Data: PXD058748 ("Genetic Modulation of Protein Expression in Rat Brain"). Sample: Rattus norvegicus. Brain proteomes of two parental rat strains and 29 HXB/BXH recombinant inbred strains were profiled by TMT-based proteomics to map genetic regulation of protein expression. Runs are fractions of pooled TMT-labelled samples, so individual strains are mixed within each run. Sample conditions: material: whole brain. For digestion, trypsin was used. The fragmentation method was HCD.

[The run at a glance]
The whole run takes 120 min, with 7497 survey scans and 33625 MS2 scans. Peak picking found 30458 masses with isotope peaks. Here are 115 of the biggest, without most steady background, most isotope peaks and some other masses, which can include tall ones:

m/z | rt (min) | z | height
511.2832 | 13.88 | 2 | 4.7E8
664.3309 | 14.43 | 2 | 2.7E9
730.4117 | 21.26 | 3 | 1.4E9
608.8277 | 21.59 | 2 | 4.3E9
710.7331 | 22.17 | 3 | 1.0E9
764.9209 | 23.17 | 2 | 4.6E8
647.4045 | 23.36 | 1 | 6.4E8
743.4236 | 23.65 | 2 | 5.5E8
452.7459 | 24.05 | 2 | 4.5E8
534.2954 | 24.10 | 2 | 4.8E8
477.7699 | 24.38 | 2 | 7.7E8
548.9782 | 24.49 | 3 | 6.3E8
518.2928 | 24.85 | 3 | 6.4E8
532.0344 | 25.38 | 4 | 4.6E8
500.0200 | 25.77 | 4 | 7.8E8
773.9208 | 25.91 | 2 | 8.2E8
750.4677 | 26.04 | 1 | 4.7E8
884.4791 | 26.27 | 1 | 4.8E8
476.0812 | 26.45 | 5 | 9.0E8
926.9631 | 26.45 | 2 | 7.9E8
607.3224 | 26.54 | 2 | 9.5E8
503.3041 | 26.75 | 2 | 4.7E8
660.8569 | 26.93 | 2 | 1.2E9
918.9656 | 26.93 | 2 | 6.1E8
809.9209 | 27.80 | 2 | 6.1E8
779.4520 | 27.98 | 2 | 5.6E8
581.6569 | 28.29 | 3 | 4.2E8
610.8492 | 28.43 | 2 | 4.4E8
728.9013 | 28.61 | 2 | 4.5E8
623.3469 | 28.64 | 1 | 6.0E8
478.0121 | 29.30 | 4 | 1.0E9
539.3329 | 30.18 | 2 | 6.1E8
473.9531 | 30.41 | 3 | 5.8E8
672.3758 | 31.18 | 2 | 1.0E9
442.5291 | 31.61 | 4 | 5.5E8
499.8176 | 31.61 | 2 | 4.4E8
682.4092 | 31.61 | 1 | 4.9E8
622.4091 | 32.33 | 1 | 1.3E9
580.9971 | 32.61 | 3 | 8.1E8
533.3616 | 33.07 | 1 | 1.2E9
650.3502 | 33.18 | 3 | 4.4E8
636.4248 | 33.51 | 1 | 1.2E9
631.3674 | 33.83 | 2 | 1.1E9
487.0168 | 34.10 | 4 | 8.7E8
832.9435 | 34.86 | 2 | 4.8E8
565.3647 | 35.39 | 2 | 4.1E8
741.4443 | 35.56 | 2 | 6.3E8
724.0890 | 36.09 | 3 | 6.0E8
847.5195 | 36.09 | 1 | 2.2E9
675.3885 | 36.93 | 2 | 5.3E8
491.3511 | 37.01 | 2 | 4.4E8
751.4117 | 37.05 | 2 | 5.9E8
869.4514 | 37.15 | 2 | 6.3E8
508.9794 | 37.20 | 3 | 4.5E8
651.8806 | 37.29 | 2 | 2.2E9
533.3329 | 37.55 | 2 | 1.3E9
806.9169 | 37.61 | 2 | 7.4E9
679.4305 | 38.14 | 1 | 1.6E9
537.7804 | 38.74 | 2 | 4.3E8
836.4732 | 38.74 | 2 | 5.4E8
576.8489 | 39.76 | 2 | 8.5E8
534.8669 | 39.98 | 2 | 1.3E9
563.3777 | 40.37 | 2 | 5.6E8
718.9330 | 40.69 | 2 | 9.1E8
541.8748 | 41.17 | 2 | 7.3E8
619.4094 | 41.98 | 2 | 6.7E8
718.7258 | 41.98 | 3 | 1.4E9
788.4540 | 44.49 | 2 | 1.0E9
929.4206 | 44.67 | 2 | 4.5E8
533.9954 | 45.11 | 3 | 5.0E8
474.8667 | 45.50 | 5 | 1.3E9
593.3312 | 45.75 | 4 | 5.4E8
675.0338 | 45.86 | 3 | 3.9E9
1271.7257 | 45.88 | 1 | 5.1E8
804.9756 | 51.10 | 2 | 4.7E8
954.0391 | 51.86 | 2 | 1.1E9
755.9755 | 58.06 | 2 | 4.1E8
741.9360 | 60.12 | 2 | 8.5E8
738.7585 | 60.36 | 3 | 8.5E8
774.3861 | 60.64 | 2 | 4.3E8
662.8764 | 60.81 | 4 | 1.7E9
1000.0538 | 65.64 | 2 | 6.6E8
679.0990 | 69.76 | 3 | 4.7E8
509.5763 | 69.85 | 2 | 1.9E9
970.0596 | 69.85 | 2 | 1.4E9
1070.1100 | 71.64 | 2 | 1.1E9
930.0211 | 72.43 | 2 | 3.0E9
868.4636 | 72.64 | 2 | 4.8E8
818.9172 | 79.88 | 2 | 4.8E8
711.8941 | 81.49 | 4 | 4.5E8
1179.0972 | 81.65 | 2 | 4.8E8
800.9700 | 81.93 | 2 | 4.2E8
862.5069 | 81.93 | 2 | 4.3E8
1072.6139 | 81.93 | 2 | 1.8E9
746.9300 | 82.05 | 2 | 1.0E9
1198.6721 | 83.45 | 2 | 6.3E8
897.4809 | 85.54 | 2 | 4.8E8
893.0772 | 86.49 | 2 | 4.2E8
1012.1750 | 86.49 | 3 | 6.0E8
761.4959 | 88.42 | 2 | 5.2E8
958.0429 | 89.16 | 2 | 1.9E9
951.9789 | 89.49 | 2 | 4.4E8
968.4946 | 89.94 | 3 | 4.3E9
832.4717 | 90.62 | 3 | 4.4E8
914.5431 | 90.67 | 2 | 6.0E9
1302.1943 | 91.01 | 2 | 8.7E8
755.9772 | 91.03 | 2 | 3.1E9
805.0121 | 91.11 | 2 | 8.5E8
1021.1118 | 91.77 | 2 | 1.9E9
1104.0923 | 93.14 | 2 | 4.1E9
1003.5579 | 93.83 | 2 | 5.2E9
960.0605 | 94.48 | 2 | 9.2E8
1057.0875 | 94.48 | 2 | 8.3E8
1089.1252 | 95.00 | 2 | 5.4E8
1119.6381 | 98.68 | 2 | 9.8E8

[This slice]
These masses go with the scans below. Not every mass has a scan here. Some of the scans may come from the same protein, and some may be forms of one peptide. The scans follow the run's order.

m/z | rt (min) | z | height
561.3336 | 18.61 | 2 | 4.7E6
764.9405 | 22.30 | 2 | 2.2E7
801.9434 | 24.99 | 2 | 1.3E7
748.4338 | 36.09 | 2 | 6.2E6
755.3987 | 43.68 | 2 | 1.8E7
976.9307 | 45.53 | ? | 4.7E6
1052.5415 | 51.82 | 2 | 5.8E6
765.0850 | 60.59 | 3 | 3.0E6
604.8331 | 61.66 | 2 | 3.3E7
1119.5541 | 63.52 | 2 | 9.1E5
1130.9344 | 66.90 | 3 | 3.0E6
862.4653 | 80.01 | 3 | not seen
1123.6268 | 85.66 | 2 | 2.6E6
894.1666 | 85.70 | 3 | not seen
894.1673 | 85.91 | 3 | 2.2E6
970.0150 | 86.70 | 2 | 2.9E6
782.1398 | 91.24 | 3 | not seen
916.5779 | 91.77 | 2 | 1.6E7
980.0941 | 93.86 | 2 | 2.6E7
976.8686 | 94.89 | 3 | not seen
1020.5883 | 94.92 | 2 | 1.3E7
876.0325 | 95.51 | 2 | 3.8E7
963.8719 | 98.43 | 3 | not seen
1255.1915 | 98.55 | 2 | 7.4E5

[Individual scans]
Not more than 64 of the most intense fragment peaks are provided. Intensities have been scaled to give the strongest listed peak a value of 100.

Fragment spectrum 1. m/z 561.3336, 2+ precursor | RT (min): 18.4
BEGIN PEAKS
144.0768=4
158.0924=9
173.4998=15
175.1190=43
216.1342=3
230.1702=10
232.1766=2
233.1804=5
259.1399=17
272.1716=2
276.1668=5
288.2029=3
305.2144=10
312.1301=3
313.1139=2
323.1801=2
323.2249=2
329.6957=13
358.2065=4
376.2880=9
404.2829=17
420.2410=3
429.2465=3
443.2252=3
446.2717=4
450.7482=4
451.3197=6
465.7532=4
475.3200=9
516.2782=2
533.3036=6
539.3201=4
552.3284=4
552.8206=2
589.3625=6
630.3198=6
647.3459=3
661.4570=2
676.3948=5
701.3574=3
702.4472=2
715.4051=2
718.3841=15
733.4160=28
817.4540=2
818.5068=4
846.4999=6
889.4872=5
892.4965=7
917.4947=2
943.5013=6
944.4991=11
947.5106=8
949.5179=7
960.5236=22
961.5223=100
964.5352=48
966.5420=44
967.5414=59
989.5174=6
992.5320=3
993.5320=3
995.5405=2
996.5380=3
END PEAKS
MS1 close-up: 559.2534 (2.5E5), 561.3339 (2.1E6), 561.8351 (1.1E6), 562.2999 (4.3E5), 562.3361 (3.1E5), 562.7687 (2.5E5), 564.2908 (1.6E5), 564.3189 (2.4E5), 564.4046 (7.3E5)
Identified fragments: y1 = 175.12, y2 = 276.17, y4 = 446.27, y5 = 533.30, y6 = 647.35, y7 = 718.38, b1 = 404.28, b2 = 475.32, b3 = 589.36, b4 = 676.39, b5 = 733.42, b6 = 846.50, y1-NH3 = 158.09, y2-NH3 = 259.14, y4-NH3 = 429.25, y5-NH3 = 516.28, y6-NH3 = 630.32, y7-NH3 = 701.36, b5-H2O = 715.41, a1 = 376.29, a6 = 818.51, p-H2O++ = 552.33, p-NH3++ = 552.82, cleaved tag = 305.21
What it could be: {"[+304.2071]-VANSGITR": 0.99}

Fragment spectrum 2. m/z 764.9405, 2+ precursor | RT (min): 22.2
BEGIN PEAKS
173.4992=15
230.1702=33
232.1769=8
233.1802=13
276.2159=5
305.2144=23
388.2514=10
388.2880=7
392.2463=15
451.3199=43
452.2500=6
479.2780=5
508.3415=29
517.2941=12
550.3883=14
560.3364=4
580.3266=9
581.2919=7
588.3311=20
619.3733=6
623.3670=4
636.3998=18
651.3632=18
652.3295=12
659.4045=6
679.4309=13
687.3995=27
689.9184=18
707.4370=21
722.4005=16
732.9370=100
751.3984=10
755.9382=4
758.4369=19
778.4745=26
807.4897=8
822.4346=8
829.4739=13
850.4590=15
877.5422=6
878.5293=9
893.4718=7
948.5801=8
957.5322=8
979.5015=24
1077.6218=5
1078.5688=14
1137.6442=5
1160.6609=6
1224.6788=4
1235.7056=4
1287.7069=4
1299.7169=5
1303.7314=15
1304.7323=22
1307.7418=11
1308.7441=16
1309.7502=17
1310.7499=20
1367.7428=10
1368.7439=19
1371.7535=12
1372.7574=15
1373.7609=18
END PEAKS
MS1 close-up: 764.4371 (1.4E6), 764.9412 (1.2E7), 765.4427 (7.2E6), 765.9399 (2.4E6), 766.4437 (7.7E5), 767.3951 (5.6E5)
Identified fragments: y1 = 451.32, y2 = 550.39, y3 = 679.43, y4 = 807.49, y5 = 878.53, y8 = 1137.64, b1 = 392.25, b2 = 479.28, b3 = 580.33, b4 = 651.36, b5 = 722.40, b6 = 850.46, b7 = 979.50, b8 = 1078.57, y7-NH3++ = 517.29, a4 = 623.37, p-H2O++ = 755.94, cleaved tag = 305.21
What it could be: {"[+304.2071]-SSTAAQEVK[+304.2071]": 0.90}

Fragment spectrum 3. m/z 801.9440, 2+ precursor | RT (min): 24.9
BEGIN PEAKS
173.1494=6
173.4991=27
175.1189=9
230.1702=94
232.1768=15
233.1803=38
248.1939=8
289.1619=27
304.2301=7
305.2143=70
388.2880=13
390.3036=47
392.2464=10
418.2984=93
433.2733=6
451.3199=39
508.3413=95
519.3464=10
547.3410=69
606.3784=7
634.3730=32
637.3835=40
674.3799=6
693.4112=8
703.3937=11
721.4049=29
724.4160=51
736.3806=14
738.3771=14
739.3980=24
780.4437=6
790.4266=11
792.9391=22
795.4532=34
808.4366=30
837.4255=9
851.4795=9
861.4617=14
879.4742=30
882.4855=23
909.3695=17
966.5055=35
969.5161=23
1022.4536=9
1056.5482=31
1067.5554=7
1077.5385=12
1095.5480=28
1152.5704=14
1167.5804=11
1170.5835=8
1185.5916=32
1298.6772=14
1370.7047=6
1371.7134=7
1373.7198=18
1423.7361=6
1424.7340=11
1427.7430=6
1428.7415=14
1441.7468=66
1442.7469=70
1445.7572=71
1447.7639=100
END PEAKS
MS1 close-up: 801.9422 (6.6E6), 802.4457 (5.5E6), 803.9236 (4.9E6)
Identified fragments: y1 = 451.32, y2 = 508.34, y3 = 637.38, y4 = 724.42, y5 = 795.45, y6 = 882.49, y7 = 969.52, y8 = 1056.55, y9 = 1185.59, b1 = 418.30, b2 = 547.34, b3 = 634.37, b4 = 721.40, b5 = 808.44, b6 = 879.47, b7 = 966.51, b8 = 1095.55, b9 = 1152.57, y9-H2O = 1167.58, b4-H2O = 703.39, b5-H2O = 790.43, b6-H2O = 861.46, b8-H2O = 1077.54, a1 = 390.30, a2 = 519.35, a3 = 606.38, a4 = 693.41, a5 = 780.44, a6 = 851.48, a8 = 1067.56, p-H2O++ = 792.94, cleaved tag = 305.21
What it could be: {"[+304.2071]-LESSSASEGK[+304.2071]": 0.99}

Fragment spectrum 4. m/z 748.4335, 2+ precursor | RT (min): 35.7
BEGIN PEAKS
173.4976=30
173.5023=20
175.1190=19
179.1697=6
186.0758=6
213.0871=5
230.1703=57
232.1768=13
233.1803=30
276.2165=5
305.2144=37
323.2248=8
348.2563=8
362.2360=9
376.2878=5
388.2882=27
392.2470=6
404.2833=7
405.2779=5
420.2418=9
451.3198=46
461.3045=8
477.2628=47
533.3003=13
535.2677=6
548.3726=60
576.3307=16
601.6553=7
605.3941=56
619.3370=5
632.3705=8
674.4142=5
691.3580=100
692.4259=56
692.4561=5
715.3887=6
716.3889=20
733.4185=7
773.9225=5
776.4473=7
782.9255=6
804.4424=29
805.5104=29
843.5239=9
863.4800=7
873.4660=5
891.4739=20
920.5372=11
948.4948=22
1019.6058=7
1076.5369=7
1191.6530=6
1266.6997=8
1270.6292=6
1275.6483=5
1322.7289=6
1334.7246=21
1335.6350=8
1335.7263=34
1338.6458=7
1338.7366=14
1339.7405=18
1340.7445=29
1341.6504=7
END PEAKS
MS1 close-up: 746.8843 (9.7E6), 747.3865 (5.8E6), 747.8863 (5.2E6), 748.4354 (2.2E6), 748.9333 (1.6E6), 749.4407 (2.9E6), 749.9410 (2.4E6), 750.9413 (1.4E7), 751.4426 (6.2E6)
Identified fragments: y1 = 451.32, y2 = 548.37, y3 = 605.39, y4 = 692.43, y5 = 805.51, y6 = 920.54, y7 = 1019.61, b1 = 362.24, b2 = 477.26, b3 = 576.33, b4 = 691.36, b5 = 804.44, b6 = 891.47, b7 = 948.49, y4-H2O = 674.41, b6-H2O = 873.47, a5 = 776.45, a6 = 863.48, cleaved tag = 305.21
What it could be: {"[+304.2071]-GDVDISGPK[+304.2071]": 0.99}

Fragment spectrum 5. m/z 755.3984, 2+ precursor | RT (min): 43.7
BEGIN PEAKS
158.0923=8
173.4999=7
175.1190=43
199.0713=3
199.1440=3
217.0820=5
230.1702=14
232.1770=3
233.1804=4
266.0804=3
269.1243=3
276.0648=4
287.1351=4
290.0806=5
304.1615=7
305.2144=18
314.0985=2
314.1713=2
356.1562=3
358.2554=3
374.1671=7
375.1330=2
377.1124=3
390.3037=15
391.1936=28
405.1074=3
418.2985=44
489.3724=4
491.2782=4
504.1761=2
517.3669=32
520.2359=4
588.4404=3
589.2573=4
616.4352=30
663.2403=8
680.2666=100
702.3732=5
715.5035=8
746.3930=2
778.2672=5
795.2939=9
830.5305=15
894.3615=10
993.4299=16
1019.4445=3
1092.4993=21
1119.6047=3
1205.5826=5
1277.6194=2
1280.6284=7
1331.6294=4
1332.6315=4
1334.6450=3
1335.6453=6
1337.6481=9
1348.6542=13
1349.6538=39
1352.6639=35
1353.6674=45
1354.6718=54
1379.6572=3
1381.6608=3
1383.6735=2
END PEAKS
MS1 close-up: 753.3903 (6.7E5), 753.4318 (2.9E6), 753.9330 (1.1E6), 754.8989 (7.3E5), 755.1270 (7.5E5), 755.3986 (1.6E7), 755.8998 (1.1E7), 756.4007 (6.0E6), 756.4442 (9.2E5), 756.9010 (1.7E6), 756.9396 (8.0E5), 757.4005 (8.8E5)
Identified fragments: y1 = 175.12, y2 = 304.16, y3 = 391.19, y4 = 520.24, y5 = 680.27, y6 = 795.29, y7 = 894.36, y8 = 993.43, y9 = 1092.50, b1 = 418.30, b2 = 517.37, b3 = 616.44, b4 = 715.50, b5 = 830.53, b7 = 1119.60, y1-NH3 = 158.09, y2-NH3 = 287.14, y3-NH3 = 374.17, y5-NH3 = 663.24, y6-NH3 = 778.27, a1 = 390.30, a2 = 489.37, a3 = 588.44, p-H2O++ = 746.39, int ES-H2O = 199.07, int VV = 199.14, int ES = 217.08, int DC[+57.0215] = 276.06, int C[+57.0215]E = 290.08, int VVD = 314.17, int VDC[+57.0215] = 375.13, int C[+57.0215]ES = 377.11, int DC[+57.0215]E = 405.11, int VDC[+57.0215]E = 504.18, cleaved tag = 305.21
What it could be: {"[+304.2071]-LVVVDC[+57.0215]ESER": 0.99}

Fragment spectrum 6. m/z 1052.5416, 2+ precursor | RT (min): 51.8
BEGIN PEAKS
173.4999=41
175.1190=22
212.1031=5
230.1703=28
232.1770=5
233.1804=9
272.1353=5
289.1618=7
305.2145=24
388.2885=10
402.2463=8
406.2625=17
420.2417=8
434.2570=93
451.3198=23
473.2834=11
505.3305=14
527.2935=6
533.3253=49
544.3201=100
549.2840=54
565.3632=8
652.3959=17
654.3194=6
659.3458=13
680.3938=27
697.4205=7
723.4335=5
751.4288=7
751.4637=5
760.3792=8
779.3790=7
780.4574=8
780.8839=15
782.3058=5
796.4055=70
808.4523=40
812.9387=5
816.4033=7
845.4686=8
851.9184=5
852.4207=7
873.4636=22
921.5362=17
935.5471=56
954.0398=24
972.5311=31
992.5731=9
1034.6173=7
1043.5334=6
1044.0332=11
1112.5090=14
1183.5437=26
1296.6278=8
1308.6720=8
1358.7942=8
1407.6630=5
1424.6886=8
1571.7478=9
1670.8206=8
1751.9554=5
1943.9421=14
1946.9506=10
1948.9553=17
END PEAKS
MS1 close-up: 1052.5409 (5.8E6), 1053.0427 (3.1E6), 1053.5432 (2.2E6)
Identified fragments: y1 = 175.12, y2 = 289.16, y3 = 402.25, y4 = 473.28, y5 = 544.32, y6 = 659.35, y7 = 796.41, y10 = 1112.51, y11 = 1183.54, y12 = 1296.63, y13 = 1424.69, y14 = 1571.75, y15 = 1670.82, b1 = 434.26, b2 = 533.33, b3 = 680.39, b4 = 808.45, b5 = 921.54, b6 = 992.57, b9 = 1308.67, b11++ = 780.88, b12++ = 816.40, b13++ = 851.92, y2-NH3 = 272.14, y5-NH3 = 527.29, y7-NH3 = 779.38, y13-NH3 = 1407.66, a1 = 406.26, a2 = 505.33, a3 = 652.40, a4 = 780.46, p-H2O++ = 1043.53, p-NH3++ = 1044.03, cleaved tag = 305.21, b13++ iso1 = 852.42
What it could be: {"[+304.2071]-EVFQIASNDHDAAINR": 0.99}

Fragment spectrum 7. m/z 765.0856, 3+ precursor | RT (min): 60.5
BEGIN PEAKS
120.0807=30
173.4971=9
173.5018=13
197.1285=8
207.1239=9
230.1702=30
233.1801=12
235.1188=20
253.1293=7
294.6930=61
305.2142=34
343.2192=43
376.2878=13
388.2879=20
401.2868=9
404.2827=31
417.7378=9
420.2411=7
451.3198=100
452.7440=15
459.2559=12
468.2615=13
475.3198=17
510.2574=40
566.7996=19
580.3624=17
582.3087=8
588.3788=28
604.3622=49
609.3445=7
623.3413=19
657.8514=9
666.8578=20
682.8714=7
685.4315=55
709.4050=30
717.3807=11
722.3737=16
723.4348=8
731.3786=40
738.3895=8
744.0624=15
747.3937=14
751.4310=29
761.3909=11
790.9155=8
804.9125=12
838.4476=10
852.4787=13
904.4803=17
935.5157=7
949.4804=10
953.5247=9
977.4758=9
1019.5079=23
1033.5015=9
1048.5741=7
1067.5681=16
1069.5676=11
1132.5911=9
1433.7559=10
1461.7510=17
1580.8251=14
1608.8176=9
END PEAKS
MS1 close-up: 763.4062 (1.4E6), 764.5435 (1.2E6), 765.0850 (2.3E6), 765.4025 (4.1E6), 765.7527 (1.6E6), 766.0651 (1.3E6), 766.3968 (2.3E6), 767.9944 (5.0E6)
Identified fragments: y1 = 451.32, y2 = 588.38, y2++ = 294.69, y3 = 685.43, y3++ = 343.22, y6 = 1048.57, b1 = 420.24, b5 = 904.48, b5++ = 452.74, b6 = 1019.51, b6++ = 510.26, b7 = 1132.59, b7++ = 566.80, b8++ = 623.34, b9++ = 666.86, b10 = 1461.75, b10++ = 731.38, b11 = 1608.82, b11++ = 804.91, b9-H2O++ = 657.85, b10-H2O++ = 722.37, a10 = 1433.76, a11 = 1580.83, int PH-CO = 207.12, int PH = 235.12, imm(F) = 120.08, cleaved tag = 305.21
What it could be: {"[+304.2071]-DRVNDDLISEFPHK[+304.2071]": 0.99}

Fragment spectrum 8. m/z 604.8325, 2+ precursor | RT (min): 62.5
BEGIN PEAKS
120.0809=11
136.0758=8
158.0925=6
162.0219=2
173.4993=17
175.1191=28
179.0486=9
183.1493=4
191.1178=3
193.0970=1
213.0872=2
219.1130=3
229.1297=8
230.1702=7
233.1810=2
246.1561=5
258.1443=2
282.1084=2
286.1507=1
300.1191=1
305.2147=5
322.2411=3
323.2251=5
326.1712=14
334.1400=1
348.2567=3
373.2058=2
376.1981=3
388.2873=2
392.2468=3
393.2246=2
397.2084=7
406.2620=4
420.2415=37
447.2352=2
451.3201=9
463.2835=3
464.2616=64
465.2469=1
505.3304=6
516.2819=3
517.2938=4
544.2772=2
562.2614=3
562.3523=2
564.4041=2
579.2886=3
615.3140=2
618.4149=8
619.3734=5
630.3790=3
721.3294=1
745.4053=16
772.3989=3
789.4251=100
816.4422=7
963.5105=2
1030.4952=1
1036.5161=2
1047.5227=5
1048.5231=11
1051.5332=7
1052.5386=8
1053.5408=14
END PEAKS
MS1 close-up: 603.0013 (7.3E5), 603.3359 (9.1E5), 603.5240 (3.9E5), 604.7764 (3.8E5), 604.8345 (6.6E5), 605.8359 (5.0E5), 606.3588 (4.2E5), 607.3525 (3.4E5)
Identified fragments: y1 = 175.12, y2 = 246.16, y3 = 393.22, y4 = 464.26, y5 = 579.29, y7 = 789.43, b1 = 420.24, b2 = 517.29, b3 = 630.38, b4 = 745.41, b5 = 816.44, b6 = 963.51, y1-NH3 = 158.09, y2-NH3 = 229.13, y3-NH3 = 376.20, y4-NH3 = 447.24, y5-NH3 = 562.26, y7-NH3 = 772.40, a1 = 392.25, int AF-CO = 191.12, int AF = 219.11, int PLD = 326.17, int DAF = 334.14, int PLDA = 397.21, int PLDAF = 544.28, int PLDAFA = 615.31, imm(F) = 120.08, cleaved tag = 305.21
What it could be: {"[+304.2071]-DPLDAFAR": 0.99}

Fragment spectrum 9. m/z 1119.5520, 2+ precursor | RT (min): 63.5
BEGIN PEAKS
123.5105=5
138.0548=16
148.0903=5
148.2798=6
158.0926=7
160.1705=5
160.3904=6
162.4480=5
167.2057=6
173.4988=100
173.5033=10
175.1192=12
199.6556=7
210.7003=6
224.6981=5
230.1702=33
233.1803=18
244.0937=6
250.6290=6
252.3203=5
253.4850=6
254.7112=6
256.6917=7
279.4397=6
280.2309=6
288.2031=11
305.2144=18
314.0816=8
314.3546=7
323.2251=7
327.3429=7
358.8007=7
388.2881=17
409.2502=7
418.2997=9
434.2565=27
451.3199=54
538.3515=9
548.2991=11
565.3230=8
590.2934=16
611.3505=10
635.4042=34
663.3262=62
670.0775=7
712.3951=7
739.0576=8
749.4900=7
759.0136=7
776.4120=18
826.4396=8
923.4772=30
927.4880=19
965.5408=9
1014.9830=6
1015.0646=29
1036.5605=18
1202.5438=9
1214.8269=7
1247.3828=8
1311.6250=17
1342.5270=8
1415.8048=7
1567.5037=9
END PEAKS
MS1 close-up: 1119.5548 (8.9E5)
Identified fragments: y1 = 451.32, y2 = 611.35, y3 = 712.40, y4 = 826.44, y5 = 927.49, y7 = 1202.54, b1 = 434.26, b2 = 548.30, b3 = 663.33, b4 = 776.41, b5 = 923.48, b6 = 1036.56, b8 = 1311.63, cleaved tag = 305.21
What it could be: {"[+304.2071]-ENDLFLC[+57.0215]DTNTC[+57.0215]K[+304.2071]": 0.99}

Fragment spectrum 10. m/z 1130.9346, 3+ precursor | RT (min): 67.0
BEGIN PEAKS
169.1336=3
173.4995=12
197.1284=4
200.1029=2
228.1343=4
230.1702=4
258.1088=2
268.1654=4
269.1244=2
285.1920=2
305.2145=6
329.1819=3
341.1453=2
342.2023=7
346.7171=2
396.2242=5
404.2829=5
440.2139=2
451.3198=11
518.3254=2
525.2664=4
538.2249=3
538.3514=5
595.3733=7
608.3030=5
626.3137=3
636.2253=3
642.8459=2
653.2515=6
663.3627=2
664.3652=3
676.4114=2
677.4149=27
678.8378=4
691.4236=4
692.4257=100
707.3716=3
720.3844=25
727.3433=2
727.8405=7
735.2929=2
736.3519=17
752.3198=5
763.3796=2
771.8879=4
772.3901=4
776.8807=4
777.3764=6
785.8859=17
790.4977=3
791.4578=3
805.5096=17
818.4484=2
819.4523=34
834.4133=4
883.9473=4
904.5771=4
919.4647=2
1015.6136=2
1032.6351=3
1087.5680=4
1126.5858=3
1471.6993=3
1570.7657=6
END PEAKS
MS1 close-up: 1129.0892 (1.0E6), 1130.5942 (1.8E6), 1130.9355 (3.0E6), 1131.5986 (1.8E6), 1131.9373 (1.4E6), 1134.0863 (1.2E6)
Identified fragments: y1 = 451.32, y2 = 538.35, y3 = 595.37, y4 = 692.43, y4++ = 346.72, y5 = 805.51, y6 = 904.58, y7 = 1032.64, b1 = 404.28, b2 = 518.33, b4 = 720.38, b5 = 819.45, b8 = 1087.57, y7-NH3 = 1015.61, b12-CH4SO = 1471.70, b13-CH4SO = 1570.77, a5 = 791.46, int VP-CO = 169.13, int VP = 197.13, int AQ = 200.10, int VQ = 228.13, int QE = 258.11, int PVA = 268.17, int PGN = 269.12, int TVQ = 329.18, int PVAQ = 396.22, int PVAQE = 525.27, int PVAQET = 626.31, cleaved tag = 305.21
What it could be: {"[+304.2071]-VNSDVPGNM[+15.9949]ADDVPVAQETVQVIPGSK[+304.2071]": 0.90}

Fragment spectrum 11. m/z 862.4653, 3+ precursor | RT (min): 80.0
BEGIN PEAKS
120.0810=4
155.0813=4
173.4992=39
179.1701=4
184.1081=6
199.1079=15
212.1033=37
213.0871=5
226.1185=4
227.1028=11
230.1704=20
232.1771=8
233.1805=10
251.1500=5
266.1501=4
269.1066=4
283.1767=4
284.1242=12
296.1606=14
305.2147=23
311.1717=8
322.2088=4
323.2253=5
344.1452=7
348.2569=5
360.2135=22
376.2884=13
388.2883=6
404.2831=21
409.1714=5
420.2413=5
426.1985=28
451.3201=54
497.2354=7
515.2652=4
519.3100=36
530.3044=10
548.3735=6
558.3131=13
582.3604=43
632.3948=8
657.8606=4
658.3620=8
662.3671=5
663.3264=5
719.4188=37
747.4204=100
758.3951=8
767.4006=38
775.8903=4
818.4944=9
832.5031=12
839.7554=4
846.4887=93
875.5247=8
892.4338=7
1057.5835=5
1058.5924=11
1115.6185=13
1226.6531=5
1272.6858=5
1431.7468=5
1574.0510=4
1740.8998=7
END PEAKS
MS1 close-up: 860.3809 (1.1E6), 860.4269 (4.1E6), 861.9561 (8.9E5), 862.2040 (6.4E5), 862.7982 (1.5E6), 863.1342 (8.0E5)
Identified fragments: y1 = 451.32, y2 = 582.36, y3 = 719.42, y3++ = 360.21, y4 = 832.50, y6 = 1058.59, y7 = 1115.62, y7++ = 558.31, y9++ = 657.86, b1 = 404.28, b2 = 519.31, b3 = 632.39, b4 = 747.42, b5 = 846.49, b7 = 1057.58, y8-NH3 = 1226.65, a1 = 376.29, a5 = 818.49, int GP = 155.08, int PN-CO = 184.11, int PE-CO = 199.11, int PN = 212.10, int PE = 227.10, int LH = 251.15, int HM = 269.11, int GPE = 284.12, int VPN = 311.17, int DID = 344.15, int DVPN = 426.20, int PNVDA = 497.24, cleaved tag = 305.21
What it could be: {"[+304.2071]-VDIDVPNVDAQGPELHMK[+304.2071]": 0.99}

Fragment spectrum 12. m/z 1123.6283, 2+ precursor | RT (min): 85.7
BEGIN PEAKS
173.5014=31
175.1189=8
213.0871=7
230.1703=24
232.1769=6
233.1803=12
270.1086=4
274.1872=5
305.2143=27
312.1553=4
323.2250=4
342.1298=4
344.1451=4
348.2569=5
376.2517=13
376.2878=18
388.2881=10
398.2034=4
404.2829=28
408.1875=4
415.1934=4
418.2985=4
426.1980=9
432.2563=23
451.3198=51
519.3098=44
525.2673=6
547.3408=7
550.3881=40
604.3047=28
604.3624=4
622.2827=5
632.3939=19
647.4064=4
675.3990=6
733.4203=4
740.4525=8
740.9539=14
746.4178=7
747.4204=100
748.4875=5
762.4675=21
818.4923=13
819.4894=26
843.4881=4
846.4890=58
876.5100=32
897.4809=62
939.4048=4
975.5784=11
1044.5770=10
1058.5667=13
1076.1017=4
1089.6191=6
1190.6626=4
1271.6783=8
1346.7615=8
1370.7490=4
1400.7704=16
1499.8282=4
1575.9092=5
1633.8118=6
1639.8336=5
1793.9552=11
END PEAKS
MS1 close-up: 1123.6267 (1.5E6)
Identified fragments: y1 = 451.32, y2 = 550.39, y4 = 762.47, y5 = 819.49, y6 = 876.51, y7 = 975.58, y8 = 1089.62, y11 = 1400.77, y12 = 1499.83, b1 = 404.28, b2 = 519.31, b3 = 632.39, b4 = 747.42, b5 = 846.49, b7 = 1058.57, b9 = 1271.68, b10 = 1370.75, y3-H2O = 647.41, a1 = 376.29, a5 = 818.49, int PD = 213.09, int GPD = 270.11, int DVP = 312.16, int DID = 344.15, int PDVN = 426.20, int PDVNV = 525.27, cleaved tag = 305.21
What it could be: {"[+304.2071]-VDIDVPDVNVGGPDVK[+304.2071]": 0.99}

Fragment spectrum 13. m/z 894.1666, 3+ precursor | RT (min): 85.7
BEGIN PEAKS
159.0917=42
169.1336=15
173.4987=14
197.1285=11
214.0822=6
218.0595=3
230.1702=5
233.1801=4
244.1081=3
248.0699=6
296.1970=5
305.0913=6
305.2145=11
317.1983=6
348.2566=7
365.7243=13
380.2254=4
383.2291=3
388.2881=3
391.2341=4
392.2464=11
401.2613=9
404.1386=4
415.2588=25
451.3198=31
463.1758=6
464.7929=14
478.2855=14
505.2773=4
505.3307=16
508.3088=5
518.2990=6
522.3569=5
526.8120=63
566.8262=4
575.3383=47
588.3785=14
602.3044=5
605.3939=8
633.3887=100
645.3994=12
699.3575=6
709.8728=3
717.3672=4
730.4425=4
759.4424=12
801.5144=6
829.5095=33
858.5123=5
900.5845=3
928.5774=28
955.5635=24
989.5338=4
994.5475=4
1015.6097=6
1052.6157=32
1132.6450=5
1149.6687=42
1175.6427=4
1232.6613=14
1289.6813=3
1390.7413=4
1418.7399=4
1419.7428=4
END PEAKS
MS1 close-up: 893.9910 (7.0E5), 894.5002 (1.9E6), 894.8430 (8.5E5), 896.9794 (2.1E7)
Identified fragments: y1 = 451.32, y2 = 588.38, y3 = 645.40, y4 = 759.44, y4++ = 380.23, y5 = 858.51, y6 = 955.56, y6++ = 478.29, y7 = 1052.62, y7++ = 526.81, y8 = 1149.67, y8++ = 575.34, b1 = 392.25, b2 = 505.33, b3 = 633.39, b4 = 730.44, b5 = 829.51, b6 = 928.58, b7 = 1015.61, b8 = 1175.64, b9 = 1232.66, b10 = 1418.74, y7-NH3++ = 518.30, y8-NH3 = 1132.65, y8-NH3++ = 566.83, a3 = 605.39, a5 = 801.51, a6 = 900.58, a10 = 1390.74, int PV-CO = 169.13, int PV = 197.13, int C[+57.0215]G = 218.06, int GW = 244.11, int SC[+57.0215] = 248.07, int PVV = 296.20, int SC[+57.0215]G = 305.09, int PVVS = 383.23, int PPPV = 391.23, int C[+57.0215]GW = 404.14, int PPPVN = 505.28, int PPVNGH = 602.30, imm(W) = 159.09, cleaved tag = 305.21, b10 iso1 = 1419.74
What it could be: {"[+304.2071]-SLQPVVSC[+57.0215]GWLPPPVNGHK[+304.2071]": 0.99}

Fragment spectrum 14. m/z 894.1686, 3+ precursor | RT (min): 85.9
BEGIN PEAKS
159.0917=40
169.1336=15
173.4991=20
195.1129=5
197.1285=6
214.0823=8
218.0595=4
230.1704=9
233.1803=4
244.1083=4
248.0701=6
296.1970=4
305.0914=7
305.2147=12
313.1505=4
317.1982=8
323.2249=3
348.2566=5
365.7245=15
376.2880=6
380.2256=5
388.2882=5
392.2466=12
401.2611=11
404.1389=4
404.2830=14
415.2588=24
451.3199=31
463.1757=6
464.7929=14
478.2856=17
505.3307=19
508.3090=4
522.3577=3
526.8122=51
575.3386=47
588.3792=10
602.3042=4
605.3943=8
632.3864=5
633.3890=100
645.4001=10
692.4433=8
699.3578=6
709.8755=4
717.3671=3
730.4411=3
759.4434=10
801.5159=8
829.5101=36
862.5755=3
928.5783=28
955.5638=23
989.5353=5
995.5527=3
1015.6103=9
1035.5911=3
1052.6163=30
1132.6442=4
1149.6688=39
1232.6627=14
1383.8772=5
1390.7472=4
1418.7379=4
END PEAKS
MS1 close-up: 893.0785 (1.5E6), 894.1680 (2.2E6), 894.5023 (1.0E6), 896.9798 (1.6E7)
The same precursor as scan 13 and at about the same time. Recurring here: that scan's y4, y4++, y6, y6++, y7, y7++, y8 and y8++.
Identified fragments: y1 = 451.32, y2 = 588.38, y3 = 645.40, y4 = 759.44, y4++ = 380.23, y6 = 955.56, y6++ = 478.29, y7 = 1052.62, y7++ = 526.81, y8 = 1149.67, y8++ = 575.34, b1 = 392.25, b2 = 505.33, b3 = 633.39, b4 = 730.44, b5 = 829.51, b6 = 928.58, b7 = 1015.61, b9 = 1232.66, b10 = 1418.74, y7-NH3 = 1035.59, y8-NH3 = 1132.64, a3 = 605.39, a5 = 801.52, a10 = 1390.75, int PV-CO = 169.13, int PP = 195.11, int PV = 197.13, int C[+57.0215]G = 218.06, int GW = 244.11, int SC[+57.0215] = 248.07, int PVV = 296.20, int SC[+57.0215]G = 305.09, int C[+57.0215]GW = 404.14, int PPVNGH = 602.30, imm(W) = 159.09, cleaved tag = 305.21
What it could be: {"[+304.2071]-SLQPVVSC[+57.0215]GWLPPPVNGHK[+304.2071]": 0.99}

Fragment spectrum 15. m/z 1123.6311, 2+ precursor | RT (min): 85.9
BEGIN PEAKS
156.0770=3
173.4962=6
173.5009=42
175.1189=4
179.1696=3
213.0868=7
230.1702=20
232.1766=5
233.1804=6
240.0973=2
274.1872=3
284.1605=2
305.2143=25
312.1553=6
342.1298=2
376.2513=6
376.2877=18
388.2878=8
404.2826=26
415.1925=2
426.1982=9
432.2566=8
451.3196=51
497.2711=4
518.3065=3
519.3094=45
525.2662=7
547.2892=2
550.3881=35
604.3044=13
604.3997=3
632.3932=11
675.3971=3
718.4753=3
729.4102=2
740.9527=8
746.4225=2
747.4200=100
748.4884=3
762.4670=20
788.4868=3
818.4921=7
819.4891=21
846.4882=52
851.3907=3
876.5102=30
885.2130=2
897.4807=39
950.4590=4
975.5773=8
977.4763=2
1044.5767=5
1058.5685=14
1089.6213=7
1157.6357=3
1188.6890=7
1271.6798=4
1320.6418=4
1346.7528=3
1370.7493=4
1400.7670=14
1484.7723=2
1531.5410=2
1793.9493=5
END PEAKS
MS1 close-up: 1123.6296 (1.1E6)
Same precursor as scan 12 and at about the same time. Recurring here: that scan's y1, y2, y4, y5, y6, y7, y8 and y11.
Identified fragments: y1 = 451.32, y2 = 550.39, y4 = 762.47, y5 = 819.49, y6 = 876.51, y7 = 975.58, y8 = 1089.62, y9 = 1188.69, y11 = 1400.77, b1 = 404.28, b2 = 519.31, b3 = 632.39, b4 = 747.42, b5 = 846.49, b7 = 1058.57, b8 = 1157.64, b9 = 1271.68, b10 = 1370.75, b4-H2O = 729.41, a1 = 376.29, a3 = 604.40, a5 = 818.49, int PD = 213.09, int DVP = 312.16, int PDVN = 426.20, int PDVNV = 525.27, cleaved tag = 305.21
What it could be: {"[+304.2071]-VDIDVPDVNVGGPDVK[+304.2071]": 0.99}

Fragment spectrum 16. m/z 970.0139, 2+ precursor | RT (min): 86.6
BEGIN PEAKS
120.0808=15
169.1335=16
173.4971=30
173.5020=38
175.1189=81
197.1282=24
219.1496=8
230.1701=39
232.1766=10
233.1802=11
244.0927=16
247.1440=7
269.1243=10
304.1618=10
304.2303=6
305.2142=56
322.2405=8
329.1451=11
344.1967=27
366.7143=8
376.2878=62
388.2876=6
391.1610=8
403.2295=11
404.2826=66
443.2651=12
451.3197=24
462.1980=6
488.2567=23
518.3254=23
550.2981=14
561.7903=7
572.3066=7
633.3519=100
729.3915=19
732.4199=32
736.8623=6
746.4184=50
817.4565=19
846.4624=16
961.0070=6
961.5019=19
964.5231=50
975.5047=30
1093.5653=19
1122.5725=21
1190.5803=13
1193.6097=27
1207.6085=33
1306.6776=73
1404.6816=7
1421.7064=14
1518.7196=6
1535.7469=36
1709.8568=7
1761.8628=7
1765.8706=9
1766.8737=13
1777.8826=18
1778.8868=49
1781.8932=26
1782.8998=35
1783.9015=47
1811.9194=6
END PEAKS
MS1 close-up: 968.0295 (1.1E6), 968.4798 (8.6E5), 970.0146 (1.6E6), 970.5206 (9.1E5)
Identified fragments: y1 = 175.12, y2 = 304.16, y3 = 403.23, y4 = 550.30, y6 = 746.42, y7 = 817.46, y8 = 964.52, y9 = 1093.57, y10 = 1207.61, y11 = 1306.68, y12 = 1421.71, y13 = 1535.75, b1 = 404.28, b2 = 518.33, b3 = 633.35, b4 = 732.42, b5 = 846.46, b6 = 975.50, b7 = 1122.57, b8 = 1193.61, y6-NH3 = 729.39, y10-NH3 = 1190.58, y12-NH3 = 1404.68, y13-NH3 = 1518.72, a1 = 376.29, p-H2O++ = 961.01, p-NH3++ = 961.50, int PV-CO = 169.13, int PV = 197.13, int VF-CO = 219.15, int NE = 244.09, int VF = 247.14, int NDV = 329.15, int PVF = 344.20, int NEF = 391.16, int PVFV = 443.27, int NEFA = 462.20, int PVFVE = 572.31, imm(F) = 120.08, cleaved tag = 305.21
What it could be: {"[+304.2071]-VNDVNEFAPVFVER": 0.99}

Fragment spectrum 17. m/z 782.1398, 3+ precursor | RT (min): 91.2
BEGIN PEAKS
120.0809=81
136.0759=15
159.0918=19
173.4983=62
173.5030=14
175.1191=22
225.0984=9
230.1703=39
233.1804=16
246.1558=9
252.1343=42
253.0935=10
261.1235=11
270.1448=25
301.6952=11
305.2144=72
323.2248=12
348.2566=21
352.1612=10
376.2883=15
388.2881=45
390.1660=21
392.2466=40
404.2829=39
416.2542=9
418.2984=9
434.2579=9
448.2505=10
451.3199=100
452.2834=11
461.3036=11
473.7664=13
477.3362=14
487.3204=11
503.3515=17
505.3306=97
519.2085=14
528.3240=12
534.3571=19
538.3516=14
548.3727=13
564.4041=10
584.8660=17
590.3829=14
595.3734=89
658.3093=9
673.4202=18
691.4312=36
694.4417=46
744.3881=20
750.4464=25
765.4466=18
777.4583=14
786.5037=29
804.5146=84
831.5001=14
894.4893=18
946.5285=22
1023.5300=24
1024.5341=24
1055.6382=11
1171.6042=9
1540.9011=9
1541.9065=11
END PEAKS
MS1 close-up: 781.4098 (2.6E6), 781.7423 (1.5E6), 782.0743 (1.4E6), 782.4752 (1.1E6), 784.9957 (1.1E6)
Identified fragments: y1 = 451.32, y2 = 538.35, y3 = 595.37, y4 = 694.44, y5 = 831.50, y5++ = 416.25, y6 = 946.53, y6++ = 473.77, y12 = 1540.90, b1 = 404.28, b2 = 503.35, b3 = 590.38, b4 = 691.43, b5 = 804.51, b4-H2O = 673.42, b5-H2O = 786.50, b8-H2O = 1055.64, a1 = 376.29, int PAT-H2O = 252.13, int PAT = 270.14, int VDH = 352.16, cleaved tag = 305.21, y12 iso1 = 1541.91
What it could be: {"[+304.2071]-VVSTIPATLLVDHVGSK[+304.2071]": 0.99}

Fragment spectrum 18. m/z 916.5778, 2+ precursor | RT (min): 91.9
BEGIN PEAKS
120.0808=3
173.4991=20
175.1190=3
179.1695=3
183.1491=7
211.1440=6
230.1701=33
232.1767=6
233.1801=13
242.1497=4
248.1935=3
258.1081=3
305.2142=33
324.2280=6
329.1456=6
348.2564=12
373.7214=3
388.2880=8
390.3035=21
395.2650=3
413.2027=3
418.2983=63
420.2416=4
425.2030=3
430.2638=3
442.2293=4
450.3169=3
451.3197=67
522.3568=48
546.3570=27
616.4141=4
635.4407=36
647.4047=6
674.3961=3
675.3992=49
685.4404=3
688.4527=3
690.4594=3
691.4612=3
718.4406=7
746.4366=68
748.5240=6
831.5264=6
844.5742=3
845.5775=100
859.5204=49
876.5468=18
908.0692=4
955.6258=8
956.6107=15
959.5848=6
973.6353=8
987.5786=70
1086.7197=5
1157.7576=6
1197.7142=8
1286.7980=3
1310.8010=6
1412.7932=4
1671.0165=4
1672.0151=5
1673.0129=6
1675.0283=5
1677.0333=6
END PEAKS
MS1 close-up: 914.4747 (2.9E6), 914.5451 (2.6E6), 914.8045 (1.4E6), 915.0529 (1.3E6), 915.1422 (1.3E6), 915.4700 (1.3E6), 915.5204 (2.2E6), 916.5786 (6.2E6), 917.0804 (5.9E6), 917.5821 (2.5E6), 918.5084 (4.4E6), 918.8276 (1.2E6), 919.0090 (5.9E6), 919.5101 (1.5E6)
Identified fragments: y1 = 451.32, y2 = 522.36, y3 = 635.44, y4 = 748.52, y5 = 845.58, y6 = 973.64, y7 = 1086.72, y8 = 1157.76, y9 = 1286.80, b1 = 418.30, b2 = 546.36, b3 = 675.40, b4 = 746.44, b5 = 859.52, b6 = 987.58, b8 = 1197.71, b9 = 1310.80, y6-NH3 = 956.61, a1 = 390.30, a3 = 647.40, a4 = 718.44, a5 = 831.53, a6 = 959.58, p-NH3++ = 908.07, int PI-CO = 183.15, int PI = 211.14, int LQ = 242.15, int QE = 258.11, int PIL = 324.23, int QEA = 329.15, int PILA = 395.27, int QEAL = 442.23, cleaved tag = 305.21
What it could be: {"[+304.2071]-LQEALQPILAK[+304.2071]": 0.99}

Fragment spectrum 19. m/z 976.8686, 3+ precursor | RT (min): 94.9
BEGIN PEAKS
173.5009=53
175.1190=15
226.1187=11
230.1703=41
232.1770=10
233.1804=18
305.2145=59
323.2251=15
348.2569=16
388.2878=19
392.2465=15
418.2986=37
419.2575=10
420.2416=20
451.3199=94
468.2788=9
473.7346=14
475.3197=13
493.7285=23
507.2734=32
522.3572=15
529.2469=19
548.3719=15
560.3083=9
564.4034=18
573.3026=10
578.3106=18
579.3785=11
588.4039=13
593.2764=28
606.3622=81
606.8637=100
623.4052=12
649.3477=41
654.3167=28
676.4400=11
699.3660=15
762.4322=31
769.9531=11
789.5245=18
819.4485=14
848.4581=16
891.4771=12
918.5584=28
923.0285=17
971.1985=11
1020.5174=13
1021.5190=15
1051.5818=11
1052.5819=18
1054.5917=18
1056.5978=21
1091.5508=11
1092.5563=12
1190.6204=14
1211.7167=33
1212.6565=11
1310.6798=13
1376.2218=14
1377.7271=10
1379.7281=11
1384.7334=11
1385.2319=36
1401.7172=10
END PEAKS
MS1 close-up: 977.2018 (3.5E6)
Identified fragments: y1 = 451.32, y2 = 579.38, y5 = 918.56, y7 = 1211.72, y7++ = 606.36, y10++ = 769.95, b1 = 392.25, b2 = 507.27, b3 = 578.31, b4 = 649.35, b5 = 762.43, b6 = 891.48, b7 = 1020.52, b8 = 1091.55, b9 = 1190.62, p-NH3+++ = 971.20, cleaved tag = 305.21, y7++ iso1 = 606.86, b7 iso1 = 1021.52, b8 iso1 = 1092.56
What it could be: {"[+304.2071]-SDAALEEAVAEVLDHRPIEQK[+304.2071]": 0.99}

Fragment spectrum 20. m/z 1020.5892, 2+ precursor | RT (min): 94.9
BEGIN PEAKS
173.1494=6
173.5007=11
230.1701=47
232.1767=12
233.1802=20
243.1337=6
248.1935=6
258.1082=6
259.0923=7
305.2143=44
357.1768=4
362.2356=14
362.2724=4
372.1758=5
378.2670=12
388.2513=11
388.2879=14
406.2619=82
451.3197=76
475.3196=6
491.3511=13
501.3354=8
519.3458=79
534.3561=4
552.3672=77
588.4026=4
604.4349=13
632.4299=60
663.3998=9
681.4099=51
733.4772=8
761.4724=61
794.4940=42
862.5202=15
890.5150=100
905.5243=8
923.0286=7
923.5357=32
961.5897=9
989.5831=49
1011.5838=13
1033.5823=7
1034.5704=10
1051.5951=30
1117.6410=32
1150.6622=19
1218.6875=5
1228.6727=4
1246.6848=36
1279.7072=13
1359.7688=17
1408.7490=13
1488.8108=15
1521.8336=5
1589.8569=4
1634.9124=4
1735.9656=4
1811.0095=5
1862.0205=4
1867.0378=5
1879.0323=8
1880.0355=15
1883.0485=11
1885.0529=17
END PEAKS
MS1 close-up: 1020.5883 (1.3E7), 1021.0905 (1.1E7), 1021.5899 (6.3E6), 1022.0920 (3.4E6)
Identified fragments: y1 = 451.32, y2 = 552.37, y3 = 681.41, y4 = 794.49, y5 = 923.54, y6 = 1051.60, y7 = 1150.66, y8 = 1279.71, y9 = 1408.75, y10 = 1521.83, y11 = 1634.91, b1 = 406.26, b2 = 519.35, b3 = 632.43, b4 = 761.47, b5 = 890.52, b6 = 989.58, b7 = 1117.64, b8 = 1246.68, b9 = 1359.77, b10 = 1488.81, b11 = 1589.86, y2-H2O = 534.36, y3-H2O = 663.40, y5-H2O = 905.52, y6-H2O = 1033.58, y6-NH3 = 1034.57, b2-H2O = 501.34, b8-H2O = 1228.67, a1 = 378.27, a2 = 491.35, a3 = 604.43, a4 = 733.48, a5 = 862.52, a6 = 961.59, a8 = 1218.69, p-H2O++ = 1011.58, int LE = 243.13, int QE = 258.11, int EE = 259.09, int EVQ = 357.18, int LEE = 372.18, cleaved tag = 305.21
What it could be: {"[+304.2071]-TLLEEVQELETK[+304.2071]": 0.99}

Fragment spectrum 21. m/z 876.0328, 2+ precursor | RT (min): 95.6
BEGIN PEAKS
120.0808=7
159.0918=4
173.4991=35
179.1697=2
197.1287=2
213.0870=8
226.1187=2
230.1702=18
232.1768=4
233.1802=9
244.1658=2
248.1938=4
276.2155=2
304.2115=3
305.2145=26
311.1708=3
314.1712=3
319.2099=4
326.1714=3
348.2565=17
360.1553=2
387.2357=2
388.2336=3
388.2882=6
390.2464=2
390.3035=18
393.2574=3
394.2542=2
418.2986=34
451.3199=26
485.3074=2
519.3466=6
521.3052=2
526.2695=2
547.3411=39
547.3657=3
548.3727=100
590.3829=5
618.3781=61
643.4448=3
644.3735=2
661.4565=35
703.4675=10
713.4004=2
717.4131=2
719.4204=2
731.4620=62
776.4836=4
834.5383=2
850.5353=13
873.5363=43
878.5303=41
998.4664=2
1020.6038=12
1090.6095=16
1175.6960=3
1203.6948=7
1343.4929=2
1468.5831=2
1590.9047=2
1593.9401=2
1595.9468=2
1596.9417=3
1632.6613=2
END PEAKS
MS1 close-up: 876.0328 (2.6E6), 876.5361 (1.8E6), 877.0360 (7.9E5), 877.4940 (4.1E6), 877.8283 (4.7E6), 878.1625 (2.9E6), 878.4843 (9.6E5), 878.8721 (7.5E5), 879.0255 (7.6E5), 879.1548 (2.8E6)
Identified fragments: y1 = 451.32, y2 = 548.37, y3 = 661.46, y4 = 776.48, y5 = 873.54, y6 = 1020.60, b1 = 418.30, b2 = 547.34, b3 = 618.38, b4 = 731.46, b5 = 878.53, b7 = 1090.61, b8 = 1203.69, y3-H2O = 643.44, a1 = 390.30, a2 = 519.35, a3 = 590.38, a4 = 703.47, a5 = 850.54, a8 = 1175.70, int PD = 213.09, int EAL = 314.17, int PDL = 326.17, int FPD = 360.16, imm(F) = 120.08, cleaved tag = 305.21
What it could be: {"[+304.2071]-LEALFPDLPK[+304.2071]": 0.99}

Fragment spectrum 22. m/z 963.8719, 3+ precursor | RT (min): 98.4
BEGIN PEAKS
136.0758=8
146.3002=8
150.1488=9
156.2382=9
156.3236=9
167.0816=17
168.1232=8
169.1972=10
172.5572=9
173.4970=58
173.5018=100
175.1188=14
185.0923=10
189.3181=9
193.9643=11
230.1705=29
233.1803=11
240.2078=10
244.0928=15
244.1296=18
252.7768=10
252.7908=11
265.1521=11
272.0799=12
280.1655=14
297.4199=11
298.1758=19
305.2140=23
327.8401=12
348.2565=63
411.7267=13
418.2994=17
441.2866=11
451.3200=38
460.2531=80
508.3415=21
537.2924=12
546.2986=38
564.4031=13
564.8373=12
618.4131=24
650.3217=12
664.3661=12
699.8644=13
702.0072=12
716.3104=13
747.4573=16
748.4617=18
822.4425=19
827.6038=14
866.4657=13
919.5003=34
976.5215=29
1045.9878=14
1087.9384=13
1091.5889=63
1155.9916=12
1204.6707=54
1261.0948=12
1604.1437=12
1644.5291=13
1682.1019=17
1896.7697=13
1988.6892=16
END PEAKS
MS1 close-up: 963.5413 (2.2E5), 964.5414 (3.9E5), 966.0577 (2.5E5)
Identified fragments: y1 = 451.32, y2 = 508.34, y5 = 822.44, y5++ = 411.73, y6 = 919.50, y6++ = 460.25, y7 = 976.52, b3 = 618.41, b4 = 747.46, b7 = 1091.59, b8 = 1204.67, int IPS-H2O = 280.17, int IPS = 298.18, cleaved tag = 305.21
What it could be: {"[+304.2071]-SLLETNEIPSLILWGPPGC[+57.0215]GK[+304.2071]": 0.90}

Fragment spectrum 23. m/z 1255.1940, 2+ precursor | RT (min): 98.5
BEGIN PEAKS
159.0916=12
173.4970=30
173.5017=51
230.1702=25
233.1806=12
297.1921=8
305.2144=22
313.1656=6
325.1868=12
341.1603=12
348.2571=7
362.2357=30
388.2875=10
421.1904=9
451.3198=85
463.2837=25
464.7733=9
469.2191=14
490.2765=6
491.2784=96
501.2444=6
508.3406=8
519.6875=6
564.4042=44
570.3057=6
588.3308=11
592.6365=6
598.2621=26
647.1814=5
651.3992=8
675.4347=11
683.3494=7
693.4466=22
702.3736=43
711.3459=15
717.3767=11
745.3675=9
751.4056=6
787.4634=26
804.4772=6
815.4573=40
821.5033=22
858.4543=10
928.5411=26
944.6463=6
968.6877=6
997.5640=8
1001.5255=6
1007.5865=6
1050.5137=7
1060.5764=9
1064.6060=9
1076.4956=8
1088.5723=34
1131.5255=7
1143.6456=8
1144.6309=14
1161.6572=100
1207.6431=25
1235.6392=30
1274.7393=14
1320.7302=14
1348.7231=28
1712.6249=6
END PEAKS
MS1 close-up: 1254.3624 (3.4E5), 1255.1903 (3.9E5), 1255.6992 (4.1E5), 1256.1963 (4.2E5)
Identified fragments: y1 = 451.32, y2 = 564.40, y3 = 693.45, y4 = 821.50, y5 = 1007.59, y6 = 1064.61, y7 = 1161.66, y8 = 1274.74, b1 = 362.24, b2 = 491.28, b3 = 588.33, b5 = 702.37, b6 = 815.46, b7 = 928.54, b8 = 1088.57, b9 = 1235.64, b10 = 1348.72, y3-H2O = 675.43, y4-NH3 = 804.48, y7-H2O = 1143.65, y7-NH3 = 1144.63, a2 = 463.28, a6 = 787.46, a8 = 1060.58, a9 = 1207.64, a10 = 1320.73, int PGGI = 325.19, int PGW = 341.16, int LC[+57.0215]F = 421.19, int PGWQ = 469.22, int PGWQE = 598.26, int PGWQEI = 711.35, imm(W) = 159.09, cleaved tag = 305.21
What it could be: {"[+304.2071]-GEPGGILC[+57.0215]FLPGWQEIK[+304.2071]": 0.99}

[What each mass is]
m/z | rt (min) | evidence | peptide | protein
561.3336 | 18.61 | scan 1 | [+304.2071]-VANSGITR | Cct4
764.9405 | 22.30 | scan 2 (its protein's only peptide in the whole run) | [+304.2071]-SSTAAQEVK[+304.2071] | Rcc2 (rests on one peptide)
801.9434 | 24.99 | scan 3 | [+304.2071]-LESSSASEGK[+304.2071] | Caskin1
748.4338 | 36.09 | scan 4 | [+304.2071]-GDVDISGPK[+304.2071] | Ahnak
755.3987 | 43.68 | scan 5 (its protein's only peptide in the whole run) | [+304.2071]-LVVVDC[+57.0215]ESER | Gria1 (rests on one peptide)
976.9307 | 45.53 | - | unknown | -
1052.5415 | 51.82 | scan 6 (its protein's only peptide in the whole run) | [+304.2071]-EVFQIASNDHDAAINR | Appl1 (rests on one peptide)
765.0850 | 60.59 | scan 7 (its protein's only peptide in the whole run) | [+304.2071]-DRVNDDLISEFPHK[+304.2071] | Dlg3 (rests on one peptide)
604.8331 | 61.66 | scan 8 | [+304.2071]-DPLDAFAR | Adap1
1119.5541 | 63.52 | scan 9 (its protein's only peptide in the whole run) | [+304.2071]-ENDLFLC[+57.0215]DTNTC[+57.0215]K[+304.2071] | Tmeff2 (rests on one peptide)
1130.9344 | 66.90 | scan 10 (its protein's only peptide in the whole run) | [+304.2071]-VNSDVPGNM[+15.9949]ADDVPVAQETVQVIPGSK[+304.2071] | Osbpl2 (rests on one peptide)
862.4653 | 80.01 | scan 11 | [+304.2071]-VDIDVPNVDAQGPELHMK[+304.2071] | Ahnak
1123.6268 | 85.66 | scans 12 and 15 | [+304.2071]-VDIDVPDVNVGGPDVK[+304.2071] | Ahnak
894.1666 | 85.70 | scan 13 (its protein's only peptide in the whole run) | [+304.2071]-SLQPVVSC[+57.0215]GWLPPPVNGHK[+304.2071] | Susd2 (rests on one peptide)
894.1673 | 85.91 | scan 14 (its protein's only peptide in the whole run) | [+304.2071]-SLQPVVSC[+57.0215]GWLPPPVNGHK[+304.2071] | Susd2 (rests on one peptide)
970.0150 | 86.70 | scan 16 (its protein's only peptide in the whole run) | [+304.2071]-VNDVNEFAPVFVER | Clstn3 (rests on one peptide)
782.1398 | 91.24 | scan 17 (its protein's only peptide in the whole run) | [+304.2071]-VVSTIPATLLVDHVGSK[+304.2071] | Slc2a12 (rests on one peptide)
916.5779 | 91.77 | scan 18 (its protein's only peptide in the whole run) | [+304.2071]-LQEALQPILAK[+304.2071] | Rgs14 (rests on one peptide)
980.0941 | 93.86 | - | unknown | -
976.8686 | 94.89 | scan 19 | [+304.2071]-SDAALEEAVAEVLDHRPIEQK[+304.2071] | Prune1
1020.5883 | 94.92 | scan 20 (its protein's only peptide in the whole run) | [+304.2071]-TLLEEVQELETK[+304.2071] | Atp8a2 (rests on one peptide)
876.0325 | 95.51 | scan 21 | [+304.2071]-LEALFPDLPK[+304.2071] | Prune1
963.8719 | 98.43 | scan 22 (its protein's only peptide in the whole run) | [+304.2071]-SLLETNEIPSLILWGPPGC[+57.0215]GK[+304.2071] | Wrnip1 (rests on one peptide)
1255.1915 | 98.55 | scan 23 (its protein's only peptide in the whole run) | [+304.2071]-GEPGGILC[+57.0215]FLPGWQEIK[+304.2071] | Dhx30 (rests on one peptide)

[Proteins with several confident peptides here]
- Scans 4, 11, 12 and 15: 3 peptides of AHNAK nucleoprotein (Ahnak, A0ABK0LFP9). These scans cover residues 889-906, 2744-2752 and 4091-4106 of its 5678 residues.
- Scans 19 and 21: 2 peptides of Exopolyphosphatase PRUNE1 (Prune1, Q6AYG3). These scans cover residues 113-133 and 201-210 of its 454 residues.